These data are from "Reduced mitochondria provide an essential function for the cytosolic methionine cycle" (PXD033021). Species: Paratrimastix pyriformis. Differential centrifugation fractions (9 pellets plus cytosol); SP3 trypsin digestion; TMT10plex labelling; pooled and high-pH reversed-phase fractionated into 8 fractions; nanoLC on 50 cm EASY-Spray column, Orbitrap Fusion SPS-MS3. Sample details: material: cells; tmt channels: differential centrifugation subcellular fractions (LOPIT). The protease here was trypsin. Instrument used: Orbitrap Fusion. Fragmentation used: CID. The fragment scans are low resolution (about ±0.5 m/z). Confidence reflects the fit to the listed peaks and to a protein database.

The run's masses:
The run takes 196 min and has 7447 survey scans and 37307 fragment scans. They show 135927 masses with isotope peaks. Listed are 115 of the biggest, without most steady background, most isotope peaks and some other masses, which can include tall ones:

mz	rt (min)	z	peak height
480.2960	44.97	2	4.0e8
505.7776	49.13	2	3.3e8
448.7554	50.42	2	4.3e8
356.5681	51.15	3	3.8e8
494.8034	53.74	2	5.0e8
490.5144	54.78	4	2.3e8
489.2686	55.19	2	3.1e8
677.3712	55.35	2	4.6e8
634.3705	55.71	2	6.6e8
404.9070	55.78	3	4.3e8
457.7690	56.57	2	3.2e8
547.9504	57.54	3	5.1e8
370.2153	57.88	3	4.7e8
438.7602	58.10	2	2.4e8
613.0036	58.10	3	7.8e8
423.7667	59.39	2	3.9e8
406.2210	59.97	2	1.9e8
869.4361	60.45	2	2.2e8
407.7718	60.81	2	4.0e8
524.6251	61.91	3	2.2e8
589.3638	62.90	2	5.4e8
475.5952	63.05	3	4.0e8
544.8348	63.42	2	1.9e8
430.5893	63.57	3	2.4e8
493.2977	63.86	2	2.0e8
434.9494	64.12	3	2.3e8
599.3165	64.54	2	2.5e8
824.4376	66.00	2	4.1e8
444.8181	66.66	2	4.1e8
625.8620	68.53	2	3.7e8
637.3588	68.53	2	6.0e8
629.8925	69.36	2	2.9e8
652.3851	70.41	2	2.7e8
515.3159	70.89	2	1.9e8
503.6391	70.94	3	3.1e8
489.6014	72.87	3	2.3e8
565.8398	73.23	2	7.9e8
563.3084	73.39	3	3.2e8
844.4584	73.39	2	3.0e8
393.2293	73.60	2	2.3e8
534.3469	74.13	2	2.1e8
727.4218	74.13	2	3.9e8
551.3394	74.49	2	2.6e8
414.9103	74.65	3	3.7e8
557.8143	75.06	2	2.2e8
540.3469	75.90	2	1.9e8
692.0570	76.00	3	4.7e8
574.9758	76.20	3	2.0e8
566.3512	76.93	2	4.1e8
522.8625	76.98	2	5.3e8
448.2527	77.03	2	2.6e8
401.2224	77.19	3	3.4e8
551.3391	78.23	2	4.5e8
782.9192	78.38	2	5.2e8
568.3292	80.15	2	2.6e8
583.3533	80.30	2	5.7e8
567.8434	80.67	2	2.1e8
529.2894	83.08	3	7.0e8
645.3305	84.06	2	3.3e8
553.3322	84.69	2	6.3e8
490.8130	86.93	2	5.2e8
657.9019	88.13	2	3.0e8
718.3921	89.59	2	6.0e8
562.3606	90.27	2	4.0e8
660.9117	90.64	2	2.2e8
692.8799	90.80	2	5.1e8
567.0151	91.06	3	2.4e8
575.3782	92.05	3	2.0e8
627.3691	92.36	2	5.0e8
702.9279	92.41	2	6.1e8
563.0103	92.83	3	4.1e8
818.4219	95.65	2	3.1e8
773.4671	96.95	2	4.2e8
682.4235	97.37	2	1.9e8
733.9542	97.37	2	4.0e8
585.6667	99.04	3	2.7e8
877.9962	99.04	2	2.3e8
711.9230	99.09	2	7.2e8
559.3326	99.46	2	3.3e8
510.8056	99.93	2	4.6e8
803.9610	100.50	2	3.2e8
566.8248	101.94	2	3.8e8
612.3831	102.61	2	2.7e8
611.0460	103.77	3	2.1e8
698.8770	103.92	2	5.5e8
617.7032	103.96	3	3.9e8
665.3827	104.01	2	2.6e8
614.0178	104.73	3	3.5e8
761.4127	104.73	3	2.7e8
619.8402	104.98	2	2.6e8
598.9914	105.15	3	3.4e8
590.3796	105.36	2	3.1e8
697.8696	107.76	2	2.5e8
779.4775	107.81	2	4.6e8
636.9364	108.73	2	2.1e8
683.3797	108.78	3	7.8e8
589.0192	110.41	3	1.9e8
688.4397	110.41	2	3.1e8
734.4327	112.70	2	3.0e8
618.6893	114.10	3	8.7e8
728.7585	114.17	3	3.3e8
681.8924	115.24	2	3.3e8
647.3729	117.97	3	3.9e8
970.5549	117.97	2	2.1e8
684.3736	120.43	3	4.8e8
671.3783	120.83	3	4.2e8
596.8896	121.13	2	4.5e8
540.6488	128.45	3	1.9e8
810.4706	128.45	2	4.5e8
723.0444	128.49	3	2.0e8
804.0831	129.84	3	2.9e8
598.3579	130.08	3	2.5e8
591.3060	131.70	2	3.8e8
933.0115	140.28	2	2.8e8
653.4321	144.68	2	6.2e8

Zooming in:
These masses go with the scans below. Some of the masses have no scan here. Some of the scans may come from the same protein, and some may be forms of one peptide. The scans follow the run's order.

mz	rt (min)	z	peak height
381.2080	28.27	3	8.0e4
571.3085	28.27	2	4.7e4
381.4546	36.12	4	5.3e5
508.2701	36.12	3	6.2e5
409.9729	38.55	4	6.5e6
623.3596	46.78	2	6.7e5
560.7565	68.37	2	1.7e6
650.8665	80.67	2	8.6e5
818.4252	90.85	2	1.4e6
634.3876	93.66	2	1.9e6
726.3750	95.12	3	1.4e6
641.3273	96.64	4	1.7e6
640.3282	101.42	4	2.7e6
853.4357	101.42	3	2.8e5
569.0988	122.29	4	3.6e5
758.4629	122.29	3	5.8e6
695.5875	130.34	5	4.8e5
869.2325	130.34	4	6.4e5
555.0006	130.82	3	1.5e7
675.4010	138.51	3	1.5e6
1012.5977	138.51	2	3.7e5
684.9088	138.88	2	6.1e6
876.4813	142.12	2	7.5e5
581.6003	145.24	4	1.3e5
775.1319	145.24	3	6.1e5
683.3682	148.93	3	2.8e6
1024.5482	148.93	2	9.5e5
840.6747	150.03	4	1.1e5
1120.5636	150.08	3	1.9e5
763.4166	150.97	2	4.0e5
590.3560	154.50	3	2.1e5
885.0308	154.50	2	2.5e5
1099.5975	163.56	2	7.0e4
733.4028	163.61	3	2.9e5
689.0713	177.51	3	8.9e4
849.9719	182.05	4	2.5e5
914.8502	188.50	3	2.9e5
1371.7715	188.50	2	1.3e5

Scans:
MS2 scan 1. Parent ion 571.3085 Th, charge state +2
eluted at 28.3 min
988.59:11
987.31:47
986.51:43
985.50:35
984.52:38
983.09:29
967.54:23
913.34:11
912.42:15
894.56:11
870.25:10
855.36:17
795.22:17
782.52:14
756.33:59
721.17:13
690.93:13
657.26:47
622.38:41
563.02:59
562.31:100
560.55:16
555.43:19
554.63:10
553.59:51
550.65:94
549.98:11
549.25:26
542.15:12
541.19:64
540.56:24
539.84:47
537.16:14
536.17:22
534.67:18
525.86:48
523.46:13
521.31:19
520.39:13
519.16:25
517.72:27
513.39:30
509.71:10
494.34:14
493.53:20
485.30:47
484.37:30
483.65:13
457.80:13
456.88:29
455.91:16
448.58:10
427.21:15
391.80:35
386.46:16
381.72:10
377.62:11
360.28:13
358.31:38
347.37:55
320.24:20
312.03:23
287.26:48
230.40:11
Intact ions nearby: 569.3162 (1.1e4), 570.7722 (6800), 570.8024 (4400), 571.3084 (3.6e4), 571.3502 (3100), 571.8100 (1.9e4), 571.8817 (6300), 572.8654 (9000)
Leading candidate: [TMT6plex]-GVVHC[Carbamidomethyl]AGGR - 99%
From: Tyrosine specific protein phosphatases domain-containing protein (PAPYR_5186, A0ABQ8UMI3)
Fragment ions:
ion	m/z
y4	360.28
y6	657.26
y7	756.33
y8	855.36
b1	287.26
b3	485.30
b4	622.38
b5	782.52
b5^2+	391.80
b8	967.54
b8^2+	484.37
a2	358.31
p-18^2+	562.31

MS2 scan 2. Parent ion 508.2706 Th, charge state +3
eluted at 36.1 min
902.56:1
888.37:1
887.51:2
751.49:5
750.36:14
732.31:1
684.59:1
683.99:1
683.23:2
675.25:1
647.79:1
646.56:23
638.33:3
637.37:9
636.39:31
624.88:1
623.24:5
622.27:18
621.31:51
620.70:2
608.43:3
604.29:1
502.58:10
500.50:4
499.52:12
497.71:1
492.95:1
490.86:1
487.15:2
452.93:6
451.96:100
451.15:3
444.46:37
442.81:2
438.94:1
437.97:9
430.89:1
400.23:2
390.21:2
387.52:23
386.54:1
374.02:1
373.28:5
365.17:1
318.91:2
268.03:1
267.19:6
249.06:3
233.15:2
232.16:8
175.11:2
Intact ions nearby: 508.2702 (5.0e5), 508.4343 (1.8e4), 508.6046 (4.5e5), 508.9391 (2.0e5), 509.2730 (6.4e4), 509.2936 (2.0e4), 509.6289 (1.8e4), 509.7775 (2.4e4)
Leading candidate: [TMT6plex]-VAVHHEPYEGR - 99%
From: Glycoprotein endo-alpha-1 (PAPYR_3970, A0ABQ8UL31)
Fragment ions:
ion	m/z
y2	232.16
y5	621.31
y6	750.36
y7^2+	444.46
b2	400.23
b4	636.39
b4^2+	318.91
b5^2+	387.52
b6	902.56
b6^2+	451.96
b9^2+	646.56
a4	608.43
p-18^3+	502.58
y5 isotope	622.27
b4 isotope	637.37
y6 isotope	751.49

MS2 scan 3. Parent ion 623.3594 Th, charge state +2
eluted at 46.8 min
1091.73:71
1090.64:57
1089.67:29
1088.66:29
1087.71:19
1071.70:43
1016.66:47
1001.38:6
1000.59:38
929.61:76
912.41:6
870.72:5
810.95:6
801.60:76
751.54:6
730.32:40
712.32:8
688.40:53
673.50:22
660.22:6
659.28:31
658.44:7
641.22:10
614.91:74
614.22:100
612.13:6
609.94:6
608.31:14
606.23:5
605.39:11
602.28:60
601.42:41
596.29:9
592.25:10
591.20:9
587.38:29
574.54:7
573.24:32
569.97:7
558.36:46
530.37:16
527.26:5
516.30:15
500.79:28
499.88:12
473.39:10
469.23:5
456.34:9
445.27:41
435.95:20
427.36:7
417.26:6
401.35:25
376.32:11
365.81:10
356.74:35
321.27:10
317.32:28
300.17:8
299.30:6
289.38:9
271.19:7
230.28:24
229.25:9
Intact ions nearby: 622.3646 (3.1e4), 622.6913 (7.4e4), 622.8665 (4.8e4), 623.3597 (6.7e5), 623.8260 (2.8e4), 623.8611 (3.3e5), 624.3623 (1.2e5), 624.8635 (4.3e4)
Leading candidate: [TMT6plex]-SQLTAAQAAR - 99%
From: Cap-specific mRNA (nucleoside-2'-O-)-methyltransferase 2 (PAPYR_4850, A0ABQ8UJA4)
Fragment ions:
ion	m/z
y5	516.30
y6	587.38
y7	688.40
y8	801.60
y8^2+	401.35
y9	929.61
b3	558.36
b8	1000.59
b9	1071.70
y2-17	229.25
y3-18	299.30
y3-17	300.17
y9-18^2+	456.34
a1	289.38
a2	417.26
a3	530.37
y3 or b1	317.32
y4 or b2	445.27
p-18^2+	614.22

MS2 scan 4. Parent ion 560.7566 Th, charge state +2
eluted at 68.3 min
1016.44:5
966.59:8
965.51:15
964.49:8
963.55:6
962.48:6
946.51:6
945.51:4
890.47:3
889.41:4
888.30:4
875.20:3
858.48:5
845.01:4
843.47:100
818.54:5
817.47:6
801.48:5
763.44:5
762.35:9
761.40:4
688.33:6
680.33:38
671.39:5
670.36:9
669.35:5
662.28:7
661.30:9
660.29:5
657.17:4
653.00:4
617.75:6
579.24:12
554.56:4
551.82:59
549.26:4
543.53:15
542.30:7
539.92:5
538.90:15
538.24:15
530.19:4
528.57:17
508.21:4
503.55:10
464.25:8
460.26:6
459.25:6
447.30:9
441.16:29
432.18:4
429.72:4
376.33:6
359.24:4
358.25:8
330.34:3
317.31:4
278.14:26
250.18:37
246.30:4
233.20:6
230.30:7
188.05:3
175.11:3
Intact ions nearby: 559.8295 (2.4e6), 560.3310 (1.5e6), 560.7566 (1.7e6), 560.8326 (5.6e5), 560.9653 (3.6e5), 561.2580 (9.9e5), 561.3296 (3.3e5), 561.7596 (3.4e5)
Leading candidate: NYYTDFAAR - 99%
From: Hydroxylamine reductase (PAPYR_324, A0ABQ8UZS3)
Fragment ions:
ion	m/z
y1	175.11
y2	246.30
y3	317.31
y4	464.25
y5	579.24
y6	680.33
y7	843.47
b2	278.14
b3	441.16
b4	542.30
b5	657.17
b8	946.51
y4-17	447.30
a2	250.18
p-18^2+	551.82

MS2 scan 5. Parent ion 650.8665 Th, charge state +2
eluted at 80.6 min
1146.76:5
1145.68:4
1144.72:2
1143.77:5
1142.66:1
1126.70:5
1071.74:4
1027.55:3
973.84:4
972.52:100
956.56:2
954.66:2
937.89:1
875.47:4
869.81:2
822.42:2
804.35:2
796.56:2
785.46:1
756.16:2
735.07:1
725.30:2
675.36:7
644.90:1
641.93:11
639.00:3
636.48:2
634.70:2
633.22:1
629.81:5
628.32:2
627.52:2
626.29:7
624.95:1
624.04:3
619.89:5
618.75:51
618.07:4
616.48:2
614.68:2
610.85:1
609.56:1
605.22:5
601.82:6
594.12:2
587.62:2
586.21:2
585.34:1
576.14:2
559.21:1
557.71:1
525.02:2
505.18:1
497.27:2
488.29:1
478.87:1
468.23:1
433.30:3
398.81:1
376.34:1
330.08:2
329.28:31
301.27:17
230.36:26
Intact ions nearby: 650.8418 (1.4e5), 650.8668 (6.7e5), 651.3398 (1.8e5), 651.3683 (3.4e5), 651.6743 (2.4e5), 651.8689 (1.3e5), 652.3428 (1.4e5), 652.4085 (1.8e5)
Leading candidate: [TMT6plex]-VPAEVAC[Carbamidomethyl]AVR - 99%
From: Hydrocephalus-inducing protein (PAPYR_1595, A0ABQ8UX09)
Fragment ions:
ion	m/z
y6	675.36
y8	875.47
y9	972.52
b1	329.28
b4	626.29
b8	1027.55
b9	1126.70
a1	301.27
p-18^2+	641.93

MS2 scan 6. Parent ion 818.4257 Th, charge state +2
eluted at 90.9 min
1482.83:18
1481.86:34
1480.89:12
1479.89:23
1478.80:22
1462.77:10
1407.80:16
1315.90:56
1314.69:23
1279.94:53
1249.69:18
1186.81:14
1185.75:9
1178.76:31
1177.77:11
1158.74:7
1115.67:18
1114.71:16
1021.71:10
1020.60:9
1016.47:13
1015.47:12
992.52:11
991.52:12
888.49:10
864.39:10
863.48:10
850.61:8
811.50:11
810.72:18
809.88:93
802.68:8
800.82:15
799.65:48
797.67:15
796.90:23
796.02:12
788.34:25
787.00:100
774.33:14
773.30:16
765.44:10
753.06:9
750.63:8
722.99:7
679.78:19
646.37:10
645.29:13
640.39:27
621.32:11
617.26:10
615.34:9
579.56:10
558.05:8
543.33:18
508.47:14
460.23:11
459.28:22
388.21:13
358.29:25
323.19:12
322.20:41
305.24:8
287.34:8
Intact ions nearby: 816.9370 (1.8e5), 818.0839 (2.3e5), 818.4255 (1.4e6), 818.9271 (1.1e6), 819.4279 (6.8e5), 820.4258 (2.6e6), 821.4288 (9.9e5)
Leading candidate: [TMT6plex]-GTAWQNQVAEFR - 99%
From: Hydroxylamine reductase (PAPYR_324, A0ABQ8UZS3)
Fragment ions:
ion	m/z
y2	322.20
y5	621.32
y7	863.48
y8	991.52
b1	287.34
b2	388.21
b3	459.28
b4	645.29
b5	773.30
b7	1015.47
b8	1114.71
b9	1185.75
b10	1314.69
y2-17	305.24

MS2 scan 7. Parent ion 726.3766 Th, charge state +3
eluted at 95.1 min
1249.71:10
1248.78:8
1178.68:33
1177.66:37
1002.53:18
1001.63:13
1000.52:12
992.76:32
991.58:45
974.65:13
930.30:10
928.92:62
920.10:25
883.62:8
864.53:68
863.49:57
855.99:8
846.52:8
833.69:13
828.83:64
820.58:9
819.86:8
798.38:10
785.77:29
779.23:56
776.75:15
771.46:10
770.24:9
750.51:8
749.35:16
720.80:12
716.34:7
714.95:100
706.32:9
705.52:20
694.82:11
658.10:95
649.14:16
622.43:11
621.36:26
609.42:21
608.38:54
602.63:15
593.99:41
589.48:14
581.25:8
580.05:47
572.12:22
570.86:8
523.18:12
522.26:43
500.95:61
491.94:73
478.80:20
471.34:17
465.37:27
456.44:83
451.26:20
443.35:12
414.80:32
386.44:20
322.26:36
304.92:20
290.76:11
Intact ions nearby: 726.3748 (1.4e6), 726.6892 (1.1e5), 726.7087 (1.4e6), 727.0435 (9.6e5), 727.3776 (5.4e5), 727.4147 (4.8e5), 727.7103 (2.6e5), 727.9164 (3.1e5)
Against scan 6, this peptide measures about 541.27 Da heavier. Recurring here: scan 6's y2, y5, y7 and y8. Moved by the same mass: scan 6's b3 to 1000.52 (b8 here).
Leading candidate: [TMT6plex]-LAGHYGTAWQNQVAEFR - 99%
From: Hydroxylamine reductase (PAPYR_324, A0ABQ8UZS3)
Fragment ions:
ion	m/z
y2	322.26
y3	451.26
y4	522.26
y5	621.36
y6	749.35
y7	863.49
y8	991.58
y9	1177.66
y9^2+	589.48
y10	1248.78
y13^2+	785.77
b3	471.34
b4	608.38
b4^2+	304.92
b5	771.46
b6^2+	414.80
b7^2+	465.37
b8	1000.52
b8^2+	500.95
b9^2+	593.99
b10^2+	658.10
b11^2+	714.95
b12^2+	779.23
b13^2+	828.83
b15^2+	928.92
b8-18^2+	491.94
a3	443.35
b5^2+ or a2	386.44
p-18^3+	720.80
y4 isotope	523.18
b4 isotope	609.42
y5 isotope	622.43
y6 isotope	750.51
y8 isotope	992.76
y9 isotope	1178.68

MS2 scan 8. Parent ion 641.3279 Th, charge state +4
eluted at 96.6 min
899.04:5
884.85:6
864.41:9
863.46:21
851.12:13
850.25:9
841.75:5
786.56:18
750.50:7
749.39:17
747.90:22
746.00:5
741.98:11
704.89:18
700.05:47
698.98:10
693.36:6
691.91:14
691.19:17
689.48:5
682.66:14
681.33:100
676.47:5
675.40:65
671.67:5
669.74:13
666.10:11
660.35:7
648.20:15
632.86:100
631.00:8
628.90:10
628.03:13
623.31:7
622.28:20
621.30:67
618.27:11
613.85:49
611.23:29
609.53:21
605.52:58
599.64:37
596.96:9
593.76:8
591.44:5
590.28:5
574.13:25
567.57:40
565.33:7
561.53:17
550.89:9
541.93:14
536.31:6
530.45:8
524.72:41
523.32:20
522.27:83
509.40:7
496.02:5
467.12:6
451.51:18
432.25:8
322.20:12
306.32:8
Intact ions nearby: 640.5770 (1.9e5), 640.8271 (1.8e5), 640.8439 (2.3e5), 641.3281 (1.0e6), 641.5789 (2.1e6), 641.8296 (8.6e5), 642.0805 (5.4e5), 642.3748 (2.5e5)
Relative to scan 7, this peptide measures about 385.17 Da heavier. The peaks in common include scan 7's y2, y4, y5, y6 and y7. Shifted by that mass, divided by the ion's charge: that scan's b9^2+ to 786.56 (b12^2+ here).
Leading candidate: [TMT6plex]-FPHLAGHYGTAW[Trp->Kynurenin]QNQVAEFR - 85% / something else - 15%
From: Hydroxylamine reductase (PAPYR_324, A0ABQ8UZS3)
Fragment ions:
ion	m/z
y2	322.20
y4	522.27
y5	621.30
y6	749.39
y7	863.46
y7^2+	432.25
y16^3+	613.85
b3^2+	306.32
b12^2+	786.56
b12^3+	524.72
b13^3+	567.57
b16^3+	681.33
b9^2+ or b14^3+	605.52
y4 isotope	523.32
y5 isotope	622.28
y6 isotope	750.50
y7 isotope	864.41

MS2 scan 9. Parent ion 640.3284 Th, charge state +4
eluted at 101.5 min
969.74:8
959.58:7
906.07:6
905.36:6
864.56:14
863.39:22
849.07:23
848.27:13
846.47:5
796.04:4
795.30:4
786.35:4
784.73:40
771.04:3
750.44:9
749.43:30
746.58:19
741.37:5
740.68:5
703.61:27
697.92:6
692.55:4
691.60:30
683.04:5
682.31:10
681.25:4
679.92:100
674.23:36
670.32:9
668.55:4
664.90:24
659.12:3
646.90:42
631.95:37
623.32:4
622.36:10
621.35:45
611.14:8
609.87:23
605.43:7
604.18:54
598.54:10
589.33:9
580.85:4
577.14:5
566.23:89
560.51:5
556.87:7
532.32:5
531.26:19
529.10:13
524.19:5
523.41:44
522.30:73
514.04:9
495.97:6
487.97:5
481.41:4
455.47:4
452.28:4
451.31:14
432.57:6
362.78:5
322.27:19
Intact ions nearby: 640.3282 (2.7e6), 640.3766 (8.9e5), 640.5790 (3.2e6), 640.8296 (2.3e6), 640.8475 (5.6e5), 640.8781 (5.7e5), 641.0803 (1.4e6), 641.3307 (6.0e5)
Against scan 8, this peptide measures about 4.00 Da lighter. Shared peaks include scan 8's y2, y4, y5, y6 and y7. Shifted by that mass, divided by the ion's charge: that scan's b12^2+ to 784.73, b13^3+ to 566.23, b16^3+ to 679.92.
Leading candidate: [TMT6plex]-FPHLAGHYGTAWQNQVAEFR - 99%
From: Hydroxylamine reductase (PAPYR_324, A0ABQ8UZS3)
Fragment ions:
ion	m/z
y2	322.27
y3	451.31
y4	522.30
y5	621.35
y6	749.43
y7	863.39
b4^2+	362.78
b11^2+	691.60
b12^2+	784.73
b13^2+	848.27
b13^3+	566.23
b14^3+	604.18
b16^3+	679.92
b18^3+	746.58
y7-17	846.47
b11-18^2+	682.31
b15^3+ or b10-18^2+	646.90
b17^3+ or y12^2+	703.61
y3 isotope	452.28
y5 isotope	622.36
y6 isotope	750.44
y7 isotope	864.56

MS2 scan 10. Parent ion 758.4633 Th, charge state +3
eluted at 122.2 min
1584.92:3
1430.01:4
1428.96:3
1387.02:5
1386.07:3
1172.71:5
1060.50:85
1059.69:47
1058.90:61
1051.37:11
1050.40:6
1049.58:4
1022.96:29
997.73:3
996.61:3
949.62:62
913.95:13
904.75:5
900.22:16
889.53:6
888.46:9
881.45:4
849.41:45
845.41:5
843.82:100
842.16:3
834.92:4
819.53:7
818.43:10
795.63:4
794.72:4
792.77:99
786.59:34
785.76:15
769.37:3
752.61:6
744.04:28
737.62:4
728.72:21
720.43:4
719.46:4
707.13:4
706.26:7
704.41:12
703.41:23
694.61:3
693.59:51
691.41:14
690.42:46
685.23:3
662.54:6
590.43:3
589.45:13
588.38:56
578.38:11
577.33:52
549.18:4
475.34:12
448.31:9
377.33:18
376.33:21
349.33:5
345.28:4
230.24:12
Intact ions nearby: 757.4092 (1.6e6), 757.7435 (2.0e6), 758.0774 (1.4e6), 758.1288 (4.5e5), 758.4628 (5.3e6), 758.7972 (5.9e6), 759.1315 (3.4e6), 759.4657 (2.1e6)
Leading candidate: [TMT6plex]-FAELPTPLK[TMT6plex]DDIVK[TMT6plex] - 99%
From: Hydroxylamine reductase (PAPYR_324, A0ABQ8UZS3)
Fragment ions:
ion	m/z
y1	376.33
y2	475.34
y3	588.38
y4	703.41
y5	818.43
y8^2+	693.59
y9^2+	744.04
y10^2+	792.77
y11^2+	849.41
y12^2+	913.95
b2	448.31
b3	577.33
b4	690.42
b6	888.46
b9^2+	728.72
b10^2+	785.76
b11^2+	843.82
b12^2+	900.22
y12-18^2+	904.75
b5-18	769.37
b9-18^2+	719.46
a1	349.33
p-18^3+	752.61
b3 isotope	578.38
y3 isotope	589.45
b4 isotope	691.41
y4 isotope	704.41
y5 isotope	819.53
b6 isotope	889.53

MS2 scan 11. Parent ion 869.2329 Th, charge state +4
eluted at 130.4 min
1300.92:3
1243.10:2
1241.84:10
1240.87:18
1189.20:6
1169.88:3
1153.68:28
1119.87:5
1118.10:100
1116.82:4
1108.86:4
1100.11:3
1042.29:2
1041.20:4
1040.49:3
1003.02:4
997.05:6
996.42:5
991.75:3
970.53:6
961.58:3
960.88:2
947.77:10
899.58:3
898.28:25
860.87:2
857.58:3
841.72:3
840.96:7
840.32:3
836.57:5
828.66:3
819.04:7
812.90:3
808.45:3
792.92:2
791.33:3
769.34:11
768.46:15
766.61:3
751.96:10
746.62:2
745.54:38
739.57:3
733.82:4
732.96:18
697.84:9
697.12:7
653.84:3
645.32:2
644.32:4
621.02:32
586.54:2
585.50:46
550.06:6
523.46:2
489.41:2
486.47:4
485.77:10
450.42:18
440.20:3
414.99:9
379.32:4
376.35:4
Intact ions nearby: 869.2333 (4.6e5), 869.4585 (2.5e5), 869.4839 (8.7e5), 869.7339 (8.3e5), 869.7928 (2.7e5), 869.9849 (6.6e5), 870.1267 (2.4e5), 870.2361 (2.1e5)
Leading candidate: [TMT6plex]-FAPVIAAAQAAPGWVGTTAAPTAAGQAAAAAHK[TMT6plex] - 99%
From: Hydroxylamine reductase (PAPYR_324, A0ABQ8UZS3)
Fragment ions:
ion	m/z
y1	376.35
y14^2+	732.96
y15^2+	768.46
y16^2+	819.04
y18^2+	898.28
y19^2+	947.77
y22^3+	745.54
b6	828.66
b6^2+	414.99
b7	899.58
b7^2+	450.42
b10	1169.88
b10^2+	585.50
b11	1240.87
b11^2+	621.02
y13^2+ or b13^2+	697.84
b11 isotope	1241.84

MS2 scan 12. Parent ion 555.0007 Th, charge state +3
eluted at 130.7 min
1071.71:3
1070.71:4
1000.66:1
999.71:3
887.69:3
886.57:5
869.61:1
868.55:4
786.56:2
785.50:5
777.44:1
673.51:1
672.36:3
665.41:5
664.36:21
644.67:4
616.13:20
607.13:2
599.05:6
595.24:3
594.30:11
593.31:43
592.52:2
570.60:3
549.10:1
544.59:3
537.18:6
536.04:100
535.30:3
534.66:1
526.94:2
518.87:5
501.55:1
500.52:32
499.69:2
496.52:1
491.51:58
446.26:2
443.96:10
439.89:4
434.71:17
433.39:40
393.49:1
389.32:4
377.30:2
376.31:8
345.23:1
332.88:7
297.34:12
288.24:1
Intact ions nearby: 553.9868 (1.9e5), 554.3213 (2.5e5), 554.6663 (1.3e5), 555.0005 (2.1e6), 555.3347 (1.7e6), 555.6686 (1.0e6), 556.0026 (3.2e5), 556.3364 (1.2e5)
Leading candidate: [TMT6plex]-DTLLLTLAC[Carbamidomethyl]GK[TMT6plex] - 50% / [TMT6plex]-DTLILTLAC[Carbamidomethyl]GK[TMT6plex] - 50%
From: Hydroxylamine reductase (PAPYR_324, A0ABQ8UZS3)
Fragment ions (best match):
ion	m/z
y1	376.31
y2	433.39
y3	593.31
y3^2+	297.34
y4	664.36
y4^2+	332.88
y5	777.44
y5^2+	389.32
y6^2+	439.89
b1	345.23
b2	446.26
b4	672.36
b5	785.50
b6	886.57
b6^2+	443.96
b7	999.71
b7^2+	500.52
b8	1070.71
b8^2+	536.04
b9^2+	616.13
b6-18	868.55
b6-18^2+	434.71
b7-18^2+	491.51
b8-18^2+	526.94
y1 isotope	377.30
y3 isotope	594.30
y4 isotope	665.41
b4 isotope	673.51
b5 isotope	786.56
b6-18 isotope	869.61
b6 isotope	887.69
b7 isotope	1000.66
b8 isotope	1071.71

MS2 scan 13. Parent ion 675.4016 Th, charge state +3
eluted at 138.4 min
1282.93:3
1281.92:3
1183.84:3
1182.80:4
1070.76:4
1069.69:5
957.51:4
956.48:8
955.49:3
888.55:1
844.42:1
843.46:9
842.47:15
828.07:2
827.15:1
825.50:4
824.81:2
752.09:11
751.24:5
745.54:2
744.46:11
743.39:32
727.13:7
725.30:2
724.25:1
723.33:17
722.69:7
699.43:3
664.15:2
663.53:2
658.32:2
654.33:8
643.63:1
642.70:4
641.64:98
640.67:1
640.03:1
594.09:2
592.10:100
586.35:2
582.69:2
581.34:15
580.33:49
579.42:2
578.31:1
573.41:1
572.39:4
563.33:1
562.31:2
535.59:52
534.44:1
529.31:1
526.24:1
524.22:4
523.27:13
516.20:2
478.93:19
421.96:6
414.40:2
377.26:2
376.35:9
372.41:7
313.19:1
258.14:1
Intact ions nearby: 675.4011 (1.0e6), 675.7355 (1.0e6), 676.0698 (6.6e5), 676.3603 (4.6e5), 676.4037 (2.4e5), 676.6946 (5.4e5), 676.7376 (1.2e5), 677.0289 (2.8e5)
Leading candidate: [TMT6plex]-TVVGLQELIVYGM[Oxidation]K[TMT6plex] - 99%
From: Hydroxylamine reductase (PAPYR_324, A0ABQ8UZS3)
Fragment ions:
ion	m/z
y1	376.35
y2	523.27
y3	580.33
y4	743.39
y4^2+	372.41
y5	842.47
y5^2+	421.96
y6	955.49
b5	699.43
b7	956.48
b7^2+	478.93
b8	1069.69
b8^2+	535.59
b9	1182.80
b9^2+	592.10
b10	1281.92
b10^2+	641.64
b11^2+	723.33
y3-18	562.31
y4-18	725.30
y9-18^2+	654.33
y1 isotope	377.26
y2 isotope	524.22
y3-18 isotope	563.33
y3 isotope	581.34
y4 isotope	744.46
y5 isotope	843.46
b7 isotope	957.51
b8 isotope	1070.76
b9 isotope	1183.84

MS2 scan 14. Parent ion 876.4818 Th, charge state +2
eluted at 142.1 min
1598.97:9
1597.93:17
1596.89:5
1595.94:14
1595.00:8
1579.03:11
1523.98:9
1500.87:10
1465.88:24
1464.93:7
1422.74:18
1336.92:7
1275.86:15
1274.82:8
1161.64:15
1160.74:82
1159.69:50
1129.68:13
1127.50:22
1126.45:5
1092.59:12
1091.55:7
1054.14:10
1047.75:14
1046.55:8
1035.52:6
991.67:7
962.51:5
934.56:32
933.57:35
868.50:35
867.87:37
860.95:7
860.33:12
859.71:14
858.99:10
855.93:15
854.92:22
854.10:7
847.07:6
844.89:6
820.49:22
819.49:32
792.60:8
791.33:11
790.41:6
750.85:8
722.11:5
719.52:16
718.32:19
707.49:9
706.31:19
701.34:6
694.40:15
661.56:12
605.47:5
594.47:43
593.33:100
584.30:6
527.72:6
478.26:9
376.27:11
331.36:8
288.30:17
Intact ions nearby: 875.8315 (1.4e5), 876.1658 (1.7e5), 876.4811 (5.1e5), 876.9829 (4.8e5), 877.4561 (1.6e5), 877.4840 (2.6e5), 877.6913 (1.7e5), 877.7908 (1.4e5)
Leading candidate: [TMT6plex]-TFDLINTGPFELR - 99%
From: Hydrocephalus-inducing protein (PAPYR_1595, A0ABQ8UX09)
Fragment ions:
ion	m/z
y2	288.30
y5	661.56
y6	718.32
y9	1046.55
y10	1159.69
y11	1274.82
b1	331.36
b2	478.26
b3	593.33
b4	706.31
b8	1091.55
b11	1464.93
y6-17	701.34
a9	1160.74
y7 or b5	819.49
y8 or b6	933.57
p-18^2+	867.87
b3 isotope	594.47
b4 isotope	707.49

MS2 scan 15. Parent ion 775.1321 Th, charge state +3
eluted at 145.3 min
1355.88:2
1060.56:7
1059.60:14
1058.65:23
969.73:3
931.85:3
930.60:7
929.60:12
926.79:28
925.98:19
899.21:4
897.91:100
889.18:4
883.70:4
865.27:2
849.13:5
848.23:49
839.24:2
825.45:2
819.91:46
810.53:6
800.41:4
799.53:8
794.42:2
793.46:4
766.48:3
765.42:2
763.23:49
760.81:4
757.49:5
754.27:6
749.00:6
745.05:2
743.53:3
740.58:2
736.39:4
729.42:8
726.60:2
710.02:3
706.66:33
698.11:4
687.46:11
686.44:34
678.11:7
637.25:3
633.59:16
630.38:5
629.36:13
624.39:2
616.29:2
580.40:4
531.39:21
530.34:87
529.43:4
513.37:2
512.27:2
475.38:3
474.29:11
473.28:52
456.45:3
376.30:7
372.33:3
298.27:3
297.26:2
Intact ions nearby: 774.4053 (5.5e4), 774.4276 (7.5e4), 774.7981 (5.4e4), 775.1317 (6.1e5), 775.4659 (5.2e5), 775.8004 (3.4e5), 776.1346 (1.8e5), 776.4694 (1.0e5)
Leading candidate: [TMT6plex]-AAPFLTVEPAQGILGVGPK[TMT6plex] - 99%
From: Hydrocephalus-inducing protein (PAPYR_1595, A0ABQ8UX09)
Fragment ions:
ion	m/z
y1	376.30
y2	473.28
y3	530.34
y4	629.36
y5	686.44
y6	799.53
y8	969.73
y11^2+	633.59
b2	372.33
b4	616.29
b5	729.42
b7	929.60
b8	1058.65
b11^2+	678.11
b12^2+	706.66
b13^2+	763.23
b14^2+	819.91
b15^2+	848.23
b16^2+	897.91
b17^2+	925.98
y3-17	513.37
b14-18^2+	810.53
y2 isotope	474.29
y3 isotope	531.39
y4 isotope	630.38
y5 isotope	687.46
y6 isotope	800.41
b7 isotope	930.60
b8 isotope	1059.60

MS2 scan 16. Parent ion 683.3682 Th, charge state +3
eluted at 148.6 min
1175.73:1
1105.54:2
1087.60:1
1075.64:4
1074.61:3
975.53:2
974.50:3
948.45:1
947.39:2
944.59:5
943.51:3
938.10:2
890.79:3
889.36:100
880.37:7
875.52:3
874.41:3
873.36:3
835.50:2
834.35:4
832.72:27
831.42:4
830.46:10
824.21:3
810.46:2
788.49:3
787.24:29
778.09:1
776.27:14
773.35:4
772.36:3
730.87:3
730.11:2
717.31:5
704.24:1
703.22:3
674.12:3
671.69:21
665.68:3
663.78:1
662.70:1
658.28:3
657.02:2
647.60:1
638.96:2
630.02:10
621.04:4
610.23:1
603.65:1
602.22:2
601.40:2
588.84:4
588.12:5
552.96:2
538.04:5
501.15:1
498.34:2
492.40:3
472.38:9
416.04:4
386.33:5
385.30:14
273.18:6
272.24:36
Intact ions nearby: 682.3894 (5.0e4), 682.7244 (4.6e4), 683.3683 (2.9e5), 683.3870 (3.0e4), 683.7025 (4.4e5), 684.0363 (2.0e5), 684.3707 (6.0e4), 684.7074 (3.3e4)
Leading candidate: [TMT6plex]-DFPGAILMTTNC[Carbamidomethyl]IIPR - 99%
From: Hydroxylamine reductase (PAPYR_324, A0ABQ8UZS3)
Fragment ions:
ion	m/z
y2	272.24
y3	385.30
y5	658.28
y6	772.36
y7	873.36
y8	974.50
y9	1105.54
b2	492.40
b5	717.31
b6	830.46
b7	943.51
b7^2+	472.38
b8	1074.61
b10^2+	638.96
b12^2+	776.27
b13^2+	832.72
b14^2+	889.36
b10-18^2+	630.02
y3 isotope	386.33
b6 isotope	831.42
y8 isotope	975.53

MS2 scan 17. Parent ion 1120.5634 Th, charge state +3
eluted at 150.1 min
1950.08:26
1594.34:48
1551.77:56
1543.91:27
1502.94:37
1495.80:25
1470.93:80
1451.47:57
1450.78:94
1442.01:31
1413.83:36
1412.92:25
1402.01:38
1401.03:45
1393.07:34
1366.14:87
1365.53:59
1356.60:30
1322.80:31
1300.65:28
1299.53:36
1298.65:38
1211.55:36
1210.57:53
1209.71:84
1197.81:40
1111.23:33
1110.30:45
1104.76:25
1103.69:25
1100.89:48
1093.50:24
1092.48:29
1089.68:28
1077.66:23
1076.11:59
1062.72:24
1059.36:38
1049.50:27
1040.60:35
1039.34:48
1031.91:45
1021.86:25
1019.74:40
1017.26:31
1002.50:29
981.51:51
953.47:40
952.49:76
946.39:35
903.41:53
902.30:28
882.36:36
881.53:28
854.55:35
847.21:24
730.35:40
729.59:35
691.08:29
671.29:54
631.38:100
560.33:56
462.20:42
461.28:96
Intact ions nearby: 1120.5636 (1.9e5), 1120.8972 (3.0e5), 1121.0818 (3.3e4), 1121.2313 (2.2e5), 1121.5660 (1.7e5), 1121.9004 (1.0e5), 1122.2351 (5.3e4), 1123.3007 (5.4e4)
Leading candidate: [TMT6plex]-GPATDPLASASTGGGPSGVDLLC[Carbamidomethyl]FGDVAVGQTR - 99%
From: Hydrocephalus-inducing protein (PAPYR_1595, A0ABQ8UX09)
Fragment ions:
ion	m/z
y4	461.28
y5	560.33
y6	631.38
y7	730.35
y9	902.30
y10	1049.50
y11	1209.71
y12	1322.80
y18^2+	946.39
y21^2+	1031.91
b5	671.29
b7	881.53
b8	952.49
b11	1197.81
b12	1298.65
b14	1412.92
b21^2+	1019.74
b22^2+	1076.11
b27^2+	1365.53
b28^2+	1401.03
b10-18	1092.48
b18-18^2+	847.21
b27-18^2+ or b27-17^2+	1356.60
b8 isotope	953.47
b10-18 isotope	1093.50
y11 isotope	1210.57
b12 isotope	1299.53

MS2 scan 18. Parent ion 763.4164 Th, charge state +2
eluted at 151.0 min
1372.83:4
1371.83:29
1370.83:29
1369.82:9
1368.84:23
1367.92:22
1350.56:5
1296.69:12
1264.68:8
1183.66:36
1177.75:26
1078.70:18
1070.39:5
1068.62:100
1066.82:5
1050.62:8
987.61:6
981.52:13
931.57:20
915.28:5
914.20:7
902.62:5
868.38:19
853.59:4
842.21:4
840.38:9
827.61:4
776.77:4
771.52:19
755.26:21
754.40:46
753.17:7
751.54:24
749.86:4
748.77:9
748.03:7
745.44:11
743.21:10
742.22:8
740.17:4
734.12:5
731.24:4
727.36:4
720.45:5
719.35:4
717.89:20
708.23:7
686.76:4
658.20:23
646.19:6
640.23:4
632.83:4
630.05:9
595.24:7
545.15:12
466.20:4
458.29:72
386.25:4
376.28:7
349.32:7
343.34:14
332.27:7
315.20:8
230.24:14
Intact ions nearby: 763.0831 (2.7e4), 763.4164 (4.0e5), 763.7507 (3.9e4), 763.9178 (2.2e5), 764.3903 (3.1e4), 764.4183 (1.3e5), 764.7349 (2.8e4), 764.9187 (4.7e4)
Leading candidate: [TMT6plex]-LDSLLC[Carbamidomethyl]FVSSR - 99%
From: Hydrocephalus-inducing protein (PAPYR_1595, A0ABQ8UX09)
Fragment ions:
ion	m/z
y3	349.32
y5	595.24
y7	868.38
y8	981.52
y9	1068.62
y10	1183.66
b1	343.34
b2	458.29
b5	771.52
b6	931.57
b7	1078.70
b8	1177.75
b9	1264.68
y3-17	332.27
a1	315.20
p-18^2+	754.40

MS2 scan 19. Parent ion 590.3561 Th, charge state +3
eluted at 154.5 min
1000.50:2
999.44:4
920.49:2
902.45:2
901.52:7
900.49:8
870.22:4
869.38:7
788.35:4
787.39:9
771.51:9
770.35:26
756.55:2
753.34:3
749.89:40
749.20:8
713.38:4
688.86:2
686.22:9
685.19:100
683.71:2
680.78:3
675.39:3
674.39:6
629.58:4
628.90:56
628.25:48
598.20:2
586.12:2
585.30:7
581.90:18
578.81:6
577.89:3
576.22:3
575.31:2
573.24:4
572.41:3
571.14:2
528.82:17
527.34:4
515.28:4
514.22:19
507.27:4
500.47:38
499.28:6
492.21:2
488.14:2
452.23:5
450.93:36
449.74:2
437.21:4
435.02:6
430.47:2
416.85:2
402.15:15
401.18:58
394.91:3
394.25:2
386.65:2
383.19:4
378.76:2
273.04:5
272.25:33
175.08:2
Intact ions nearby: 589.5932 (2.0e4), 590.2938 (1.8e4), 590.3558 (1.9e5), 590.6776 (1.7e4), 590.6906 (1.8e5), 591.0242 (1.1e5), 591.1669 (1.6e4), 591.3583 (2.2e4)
Leading candidate: [TMT6plex]-SLPFLLVGQALEPR - 99%
From: Hydrocephalus-inducing protein (PAPYR_1595, A0ABQ8UX09)
Fragment ions:
ion	m/z
y1	175.08
y2	272.25
y3	401.18
y4	514.22
y5	585.30
y6	713.38
y7	770.35
y8	869.38
b3	527.34
b4	674.39
b5	787.39
b6	900.49
b6^2+	450.93
b7^2+	500.47
b8^2+	528.82
b10^2+	628.25
b11^2+	685.19
b12^2+	749.89
y3-18	383.19
y7-17	753.34
a3	499.28
y3 isotope	402.15
y4 isotope	515.28
y5 isotope	586.12
b4 isotope	675.39
y7 isotope	771.51
b5 isotope	788.35
y8 isotope	870.22

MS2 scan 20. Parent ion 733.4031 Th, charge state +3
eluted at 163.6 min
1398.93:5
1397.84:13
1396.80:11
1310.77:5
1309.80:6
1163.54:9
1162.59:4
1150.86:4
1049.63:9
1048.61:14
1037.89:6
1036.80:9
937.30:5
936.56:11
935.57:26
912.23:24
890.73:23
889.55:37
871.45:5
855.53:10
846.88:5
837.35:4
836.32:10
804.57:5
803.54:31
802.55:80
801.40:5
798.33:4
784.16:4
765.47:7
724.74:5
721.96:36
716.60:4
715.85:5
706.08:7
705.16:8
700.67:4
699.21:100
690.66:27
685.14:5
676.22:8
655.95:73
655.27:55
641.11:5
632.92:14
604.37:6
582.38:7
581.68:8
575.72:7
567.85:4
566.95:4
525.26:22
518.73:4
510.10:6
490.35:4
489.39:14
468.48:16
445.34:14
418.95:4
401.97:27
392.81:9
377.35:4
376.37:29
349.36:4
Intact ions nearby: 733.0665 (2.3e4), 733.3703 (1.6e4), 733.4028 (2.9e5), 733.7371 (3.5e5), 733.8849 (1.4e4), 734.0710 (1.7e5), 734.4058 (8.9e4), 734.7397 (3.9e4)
Leading candidate: [TMT6plex]-FSWDAVLNFSPTDIK[TMT6plex] - 99%
From: EF-hand domain-containing protein (PAPYR_6433, A0ABQ8UF50)
Fragment ions:
ion	m/z
y1	376.37
y2	489.39
y3	604.37
y5	802.55
y5^2+	401.97
y6	889.55
y6^2+	445.34
b4	765.47
b5	836.32
b6	935.57
b6^2+	468.48
b7	1048.61
b7^2+	525.26
b8	1162.59
b9	1309.80
b9^2+	655.27
b10	1396.80
b10^2+	699.21
b13^2+	855.53
b14^2+	912.23
y8-18^2+	566.95
a1	349.36
y2 isotope	490.35
y5 isotope	803.54
b5 isotope	837.35
y6 isotope	890.73
b6 isotope	936.56
b7 isotope	1049.63
b9 isotope	1310.77

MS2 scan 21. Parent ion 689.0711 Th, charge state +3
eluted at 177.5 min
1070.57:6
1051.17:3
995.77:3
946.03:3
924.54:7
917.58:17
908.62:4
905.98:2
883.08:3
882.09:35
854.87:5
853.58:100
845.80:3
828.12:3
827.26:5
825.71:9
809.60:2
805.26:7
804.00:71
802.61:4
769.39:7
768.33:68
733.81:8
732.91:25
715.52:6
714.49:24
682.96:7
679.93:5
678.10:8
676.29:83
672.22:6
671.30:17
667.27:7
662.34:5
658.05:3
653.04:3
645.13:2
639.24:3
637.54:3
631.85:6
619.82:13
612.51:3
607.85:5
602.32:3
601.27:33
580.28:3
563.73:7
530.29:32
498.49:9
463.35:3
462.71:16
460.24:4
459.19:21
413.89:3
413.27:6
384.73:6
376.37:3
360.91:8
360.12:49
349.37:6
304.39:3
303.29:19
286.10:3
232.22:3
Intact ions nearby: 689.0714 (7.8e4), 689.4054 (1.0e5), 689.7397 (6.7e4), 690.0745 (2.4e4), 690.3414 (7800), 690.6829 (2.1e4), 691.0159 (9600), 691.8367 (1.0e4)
Leading candidate: [TMT6plex]-GLPTVAGVADQILAAVGAGR - 99%
From: Hydroxylamine reductase (PAPYR_324, A0ABQ8UZS3)
Fragment ions:
ion	m/z
y2	232.22
y3	303.29
y4	360.12
y5	459.19
y6	530.29
y7	601.27
y8	714.49
y11	1070.57
b7	825.71
b8	924.54
b8^2+	462.71
b9	995.77
b9^2+	498.49
b11^2+	619.82
b12^2+	676.29
b13^2+	732.91
b15^2+	804.00
b16^2+	853.58
b17^2+	882.09
b18^2+	917.58
b19^2+	946.03
b6 or b14^2+	768.33
y5 isotope	460.24
y7 isotope	602.32
y8 isotope	715.52

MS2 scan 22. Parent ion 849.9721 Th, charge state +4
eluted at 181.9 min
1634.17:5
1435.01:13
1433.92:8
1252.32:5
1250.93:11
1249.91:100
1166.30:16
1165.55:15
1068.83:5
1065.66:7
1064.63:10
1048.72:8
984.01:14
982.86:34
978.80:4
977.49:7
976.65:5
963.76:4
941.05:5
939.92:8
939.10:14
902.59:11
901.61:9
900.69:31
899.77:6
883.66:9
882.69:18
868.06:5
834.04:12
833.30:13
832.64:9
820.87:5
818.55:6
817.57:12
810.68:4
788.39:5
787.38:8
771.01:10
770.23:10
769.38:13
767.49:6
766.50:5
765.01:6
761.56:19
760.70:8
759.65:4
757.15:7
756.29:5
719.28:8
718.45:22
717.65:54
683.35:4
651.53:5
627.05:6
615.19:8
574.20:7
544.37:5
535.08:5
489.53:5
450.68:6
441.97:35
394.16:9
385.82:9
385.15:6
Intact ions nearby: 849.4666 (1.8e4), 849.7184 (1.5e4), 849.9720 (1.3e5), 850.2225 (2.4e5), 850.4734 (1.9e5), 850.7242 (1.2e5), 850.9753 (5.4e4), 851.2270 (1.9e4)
Leading candidate: [TMT6plex]-SLNAATLPAPEAADIVISPPYLFLETVQAR - 90%
From: Triosephosphate isomerase (TPI, A0SNX0)
Fragment ions:
ion	m/z
y5	574.20
y12	1433.92
y12^2+	717.65
y14^2+	817.57
b3	544.37
b4	615.19
b6	787.38
b7	900.69
b15^2+	833.30
b16^2+	882.69
b17^2+	939.10
b18^2+	982.86
b6-18	769.38
b10 or y21^2+	1165.55
b6 isotope	788.39
b7 isotope	901.61

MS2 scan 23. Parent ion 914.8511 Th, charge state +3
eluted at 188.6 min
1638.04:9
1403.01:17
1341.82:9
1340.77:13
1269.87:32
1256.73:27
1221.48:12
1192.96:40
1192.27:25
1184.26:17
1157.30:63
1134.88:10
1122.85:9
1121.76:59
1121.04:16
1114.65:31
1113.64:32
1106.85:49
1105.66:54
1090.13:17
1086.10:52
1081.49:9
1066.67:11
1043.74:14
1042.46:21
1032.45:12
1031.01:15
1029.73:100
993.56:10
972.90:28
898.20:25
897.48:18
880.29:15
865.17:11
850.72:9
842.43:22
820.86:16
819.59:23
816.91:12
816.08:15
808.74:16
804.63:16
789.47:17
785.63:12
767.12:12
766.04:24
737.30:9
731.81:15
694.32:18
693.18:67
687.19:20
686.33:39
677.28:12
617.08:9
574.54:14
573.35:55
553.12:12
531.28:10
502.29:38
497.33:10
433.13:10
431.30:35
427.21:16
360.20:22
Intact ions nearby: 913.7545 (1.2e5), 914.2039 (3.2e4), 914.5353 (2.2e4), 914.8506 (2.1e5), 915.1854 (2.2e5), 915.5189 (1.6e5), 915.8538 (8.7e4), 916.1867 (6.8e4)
Leading candidate: [TMT6plex]-STLTVGFGLPTVAGVADQILAAAGAGR - 90%
From: a variant or close relative of Hydroxylamine reductase (PAPYR_324, A0ABQ8UZS3)
Fragment ions:
ion	m/z
y4	360.20
y5	431.30
y6	502.29
y7	573.35
y8	686.33
y11	1042.46
y12	1113.64
y14	1269.87
y15	1340.77
y18	1638.04
y18^2+	819.59
b3	531.28
b9	1105.66
b13^2+	737.30
b14^2+	766.04
b20^2+	1086.10
b21^2+	1121.04
b23^2+	1192.27
y7 isotope	574.54
y8 isotope	687.19
y15 isotope	1341.82

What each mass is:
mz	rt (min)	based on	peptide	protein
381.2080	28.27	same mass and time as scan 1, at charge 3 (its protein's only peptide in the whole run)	[TMT6plex]-GVVHC[Carbamidomethyl]AGGR	Tyrosine specific protein phosphatases domain-containing protein (A0ABQ8UMI3) (rests on one peptide)
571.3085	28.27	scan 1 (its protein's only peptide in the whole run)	[TMT6plex]-GVVHC[Carbamidomethyl]AGGR	Tyrosine specific protein phosphatases domain-containing protein (A0ABQ8UMI3) (rests on one peptide)
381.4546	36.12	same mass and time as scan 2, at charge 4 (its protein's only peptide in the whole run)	[TMT6plex]-VAVHHEPYEGR	Glycoprotein endo-alpha-1 (A0ABQ8UL31) (rests on one peptide)
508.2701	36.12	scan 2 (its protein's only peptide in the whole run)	[TMT6plex]-VAVHHEPYEGR	Glycoprotein endo-alpha-1 (A0ABQ8UL31) (rests on one peptide)
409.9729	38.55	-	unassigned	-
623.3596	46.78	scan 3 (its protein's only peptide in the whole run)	[TMT6plex]-SQLTAAQAAR	Cap-specific mRNA (nucleoside-2'-O-)-methyltransferase 2 (A0ABQ8UJA4) (rests on one peptide)
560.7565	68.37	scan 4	NYYTDFAAR	Hydroxylamine reductase (A0ABQ8UZS3)
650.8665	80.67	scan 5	[TMT6plex]-VPAEVAC[Carbamidomethyl]AVR	Hydrocephalus-inducing protein (A0ABQ8UX09)
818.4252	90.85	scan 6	[TMT6plex]-GTAWQNQVAEFR	Hydroxylamine reductase (A0ABQ8UZS3)
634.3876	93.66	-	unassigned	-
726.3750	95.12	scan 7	[TMT6plex]-LAGHYGTAWQNQVAEFR	Hydroxylamine reductase (A0ABQ8UZS3)
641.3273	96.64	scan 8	[TMT6plex]-FPHLAGHYGTAW[Trp->Kynurenin]QNQVAEFR	Hydroxylamine reductase (A0ABQ8UZS3)
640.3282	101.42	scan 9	[TMT6plex]-FPHLAGHYGTAWQNQVAEFR	Hydroxylamine reductase (A0ABQ8UZS3)
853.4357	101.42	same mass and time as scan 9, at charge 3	[TMT6plex]-FPHLAGHYGTAWQNQVAEFR	Hydroxylamine reductase (A0ABQ8UZS3)
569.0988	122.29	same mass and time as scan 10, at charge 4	[TMT6plex]-FAELPTPLK[TMT6plex]DDIVK[TMT6plex]	Hydroxylamine reductase (A0ABQ8UZS3)
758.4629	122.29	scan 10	[TMT6plex]-FAELPTPLK[TMT6plex]DDIVK[TMT6plex]	Hydroxylamine reductase (A0ABQ8UZS3)
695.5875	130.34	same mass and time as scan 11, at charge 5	[TMT6plex]-FAPVIAAAQAAPGWVGTTAAPTAAGQAAAAAHK[TMT6plex]	Hydroxylamine reductase (A0ABQ8UZS3)
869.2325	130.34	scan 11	[TMT6plex]-FAPVIAAAQAAPGWVGTTAAPTAAGQAAAAAHK[TMT6plex]	Hydroxylamine reductase (A0ABQ8UZS3)
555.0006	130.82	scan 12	[TMT6plex]-DTLLLTLAC[Carbamidomethyl]GK[TMT6plex] (I or L uncertain)	Hydroxylamine reductase (A0ABQ8UZS3)
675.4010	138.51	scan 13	[TMT6plex]-TVVGLQELIVYGM[Oxidation]K[TMT6plex]	Hydroxylamine reductase (A0ABQ8UZS3)
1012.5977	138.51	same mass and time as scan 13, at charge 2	[TMT6plex]-TVVGLQELIVYGM[Oxidation]K[TMT6plex]	Hydroxylamine reductase (A0ABQ8UZS3)
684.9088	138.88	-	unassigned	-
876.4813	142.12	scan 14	[TMT6plex]-TFDLINTGPFELR	Hydrocephalus-inducing protein (A0ABQ8UX09)
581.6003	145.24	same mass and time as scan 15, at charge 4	[TMT6plex]-AAPFLTVEPAQGILGVGPK[TMT6plex]	Hydrocephalus-inducing protein (A0ABQ8UX09)
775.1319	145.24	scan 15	[TMT6plex]-AAPFLTVEPAQGILGVGPK[TMT6plex]	Hydrocephalus-inducing protein (A0ABQ8UX09)
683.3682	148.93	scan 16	[TMT6plex]-DFPGAILMTTNC[Carbamidomethyl]IIPR	Hydroxylamine reductase (A0ABQ8UZS3)
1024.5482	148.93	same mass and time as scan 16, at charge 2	[TMT6plex]-DFPGAILMTTNC[Carbamidomethyl]IIPR	Hydroxylamine reductase (A0ABQ8UZS3)
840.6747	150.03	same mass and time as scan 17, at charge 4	[TMT6plex]-GPATDPLASASTGGGPSGVDLLC[Carbamidomethyl]FGDVAVGQTR	Hydrocephalus-inducing protein (A0ABQ8UX09)
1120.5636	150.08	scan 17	[TMT6plex]-GPATDPLASASTGGGPSGVDLLC[Carbamidomethyl]FGDVAVGQTR	Hydrocephalus-inducing protein (A0ABQ8UX09)
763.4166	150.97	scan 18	[TMT6plex]-LDSLLC[Carbamidomethyl]FVSSR	Hydrocephalus-inducing protein (A0ABQ8UX09)
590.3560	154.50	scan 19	[TMT6plex]-SLPFLLVGQALEPR	Hydrocephalus-inducing protein (A0ABQ8UX09)
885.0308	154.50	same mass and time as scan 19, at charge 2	[TMT6plex]-SLPFLLVGQALEPR	Hydrocephalus-inducing protein (A0ABQ8UX09)
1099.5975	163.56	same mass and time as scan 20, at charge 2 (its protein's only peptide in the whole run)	[TMT6plex]-FSWDAVLNFSPTDIK[TMT6plex]	EF-hand domain-containing protein (A0ABQ8UF50) (rests on one peptide)
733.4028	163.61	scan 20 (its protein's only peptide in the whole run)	[TMT6plex]-FSWDAVLNFSPTDIK[TMT6plex]	EF-hand domain-containing protein (A0ABQ8UF50) (rests on one peptide)
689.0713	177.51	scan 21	[TMT6plex]-GLPTVAGVADQILAAVGAGR	Hydroxylamine reductase (A0ABQ8UZS3)
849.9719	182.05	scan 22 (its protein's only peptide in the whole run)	[TMT6plex]-SLNAATLPAPEAADIVISPPYLFLETVQAR	TPI (rests on one peptide)
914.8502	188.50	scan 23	[TMT6plex]-STLTVGFGLPTVAGVADQILAAAGAGR	a variant or close relative of Hydroxylamine reductase (A0ABQ8UZS3)
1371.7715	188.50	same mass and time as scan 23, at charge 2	[TMT6plex]-STLTVGFGLPTVAGVADQILAAAGAGR	a variant or close relative of Hydroxylamine reductase (A0ABQ8UZS3)

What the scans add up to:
- Scans 4, 6, 7, 8, 9, 10, 11, 12, 13, 16, 21 and 23: 11 peptides of Hydroxylamine reductase (PAPYR_324, A0ABQ8UZS3) or of its close relatives.
- Scans 5, 14, 15, 17, 18 and 19: 6 peptides of Hydrocephalus-inducing protein (PAPYR_1595, A0ABQ8UX09). These scans cover residues 133-151, 231-243, 433-442, 744-776, 1315-1328 and 2006-2016 of its 2640 residues.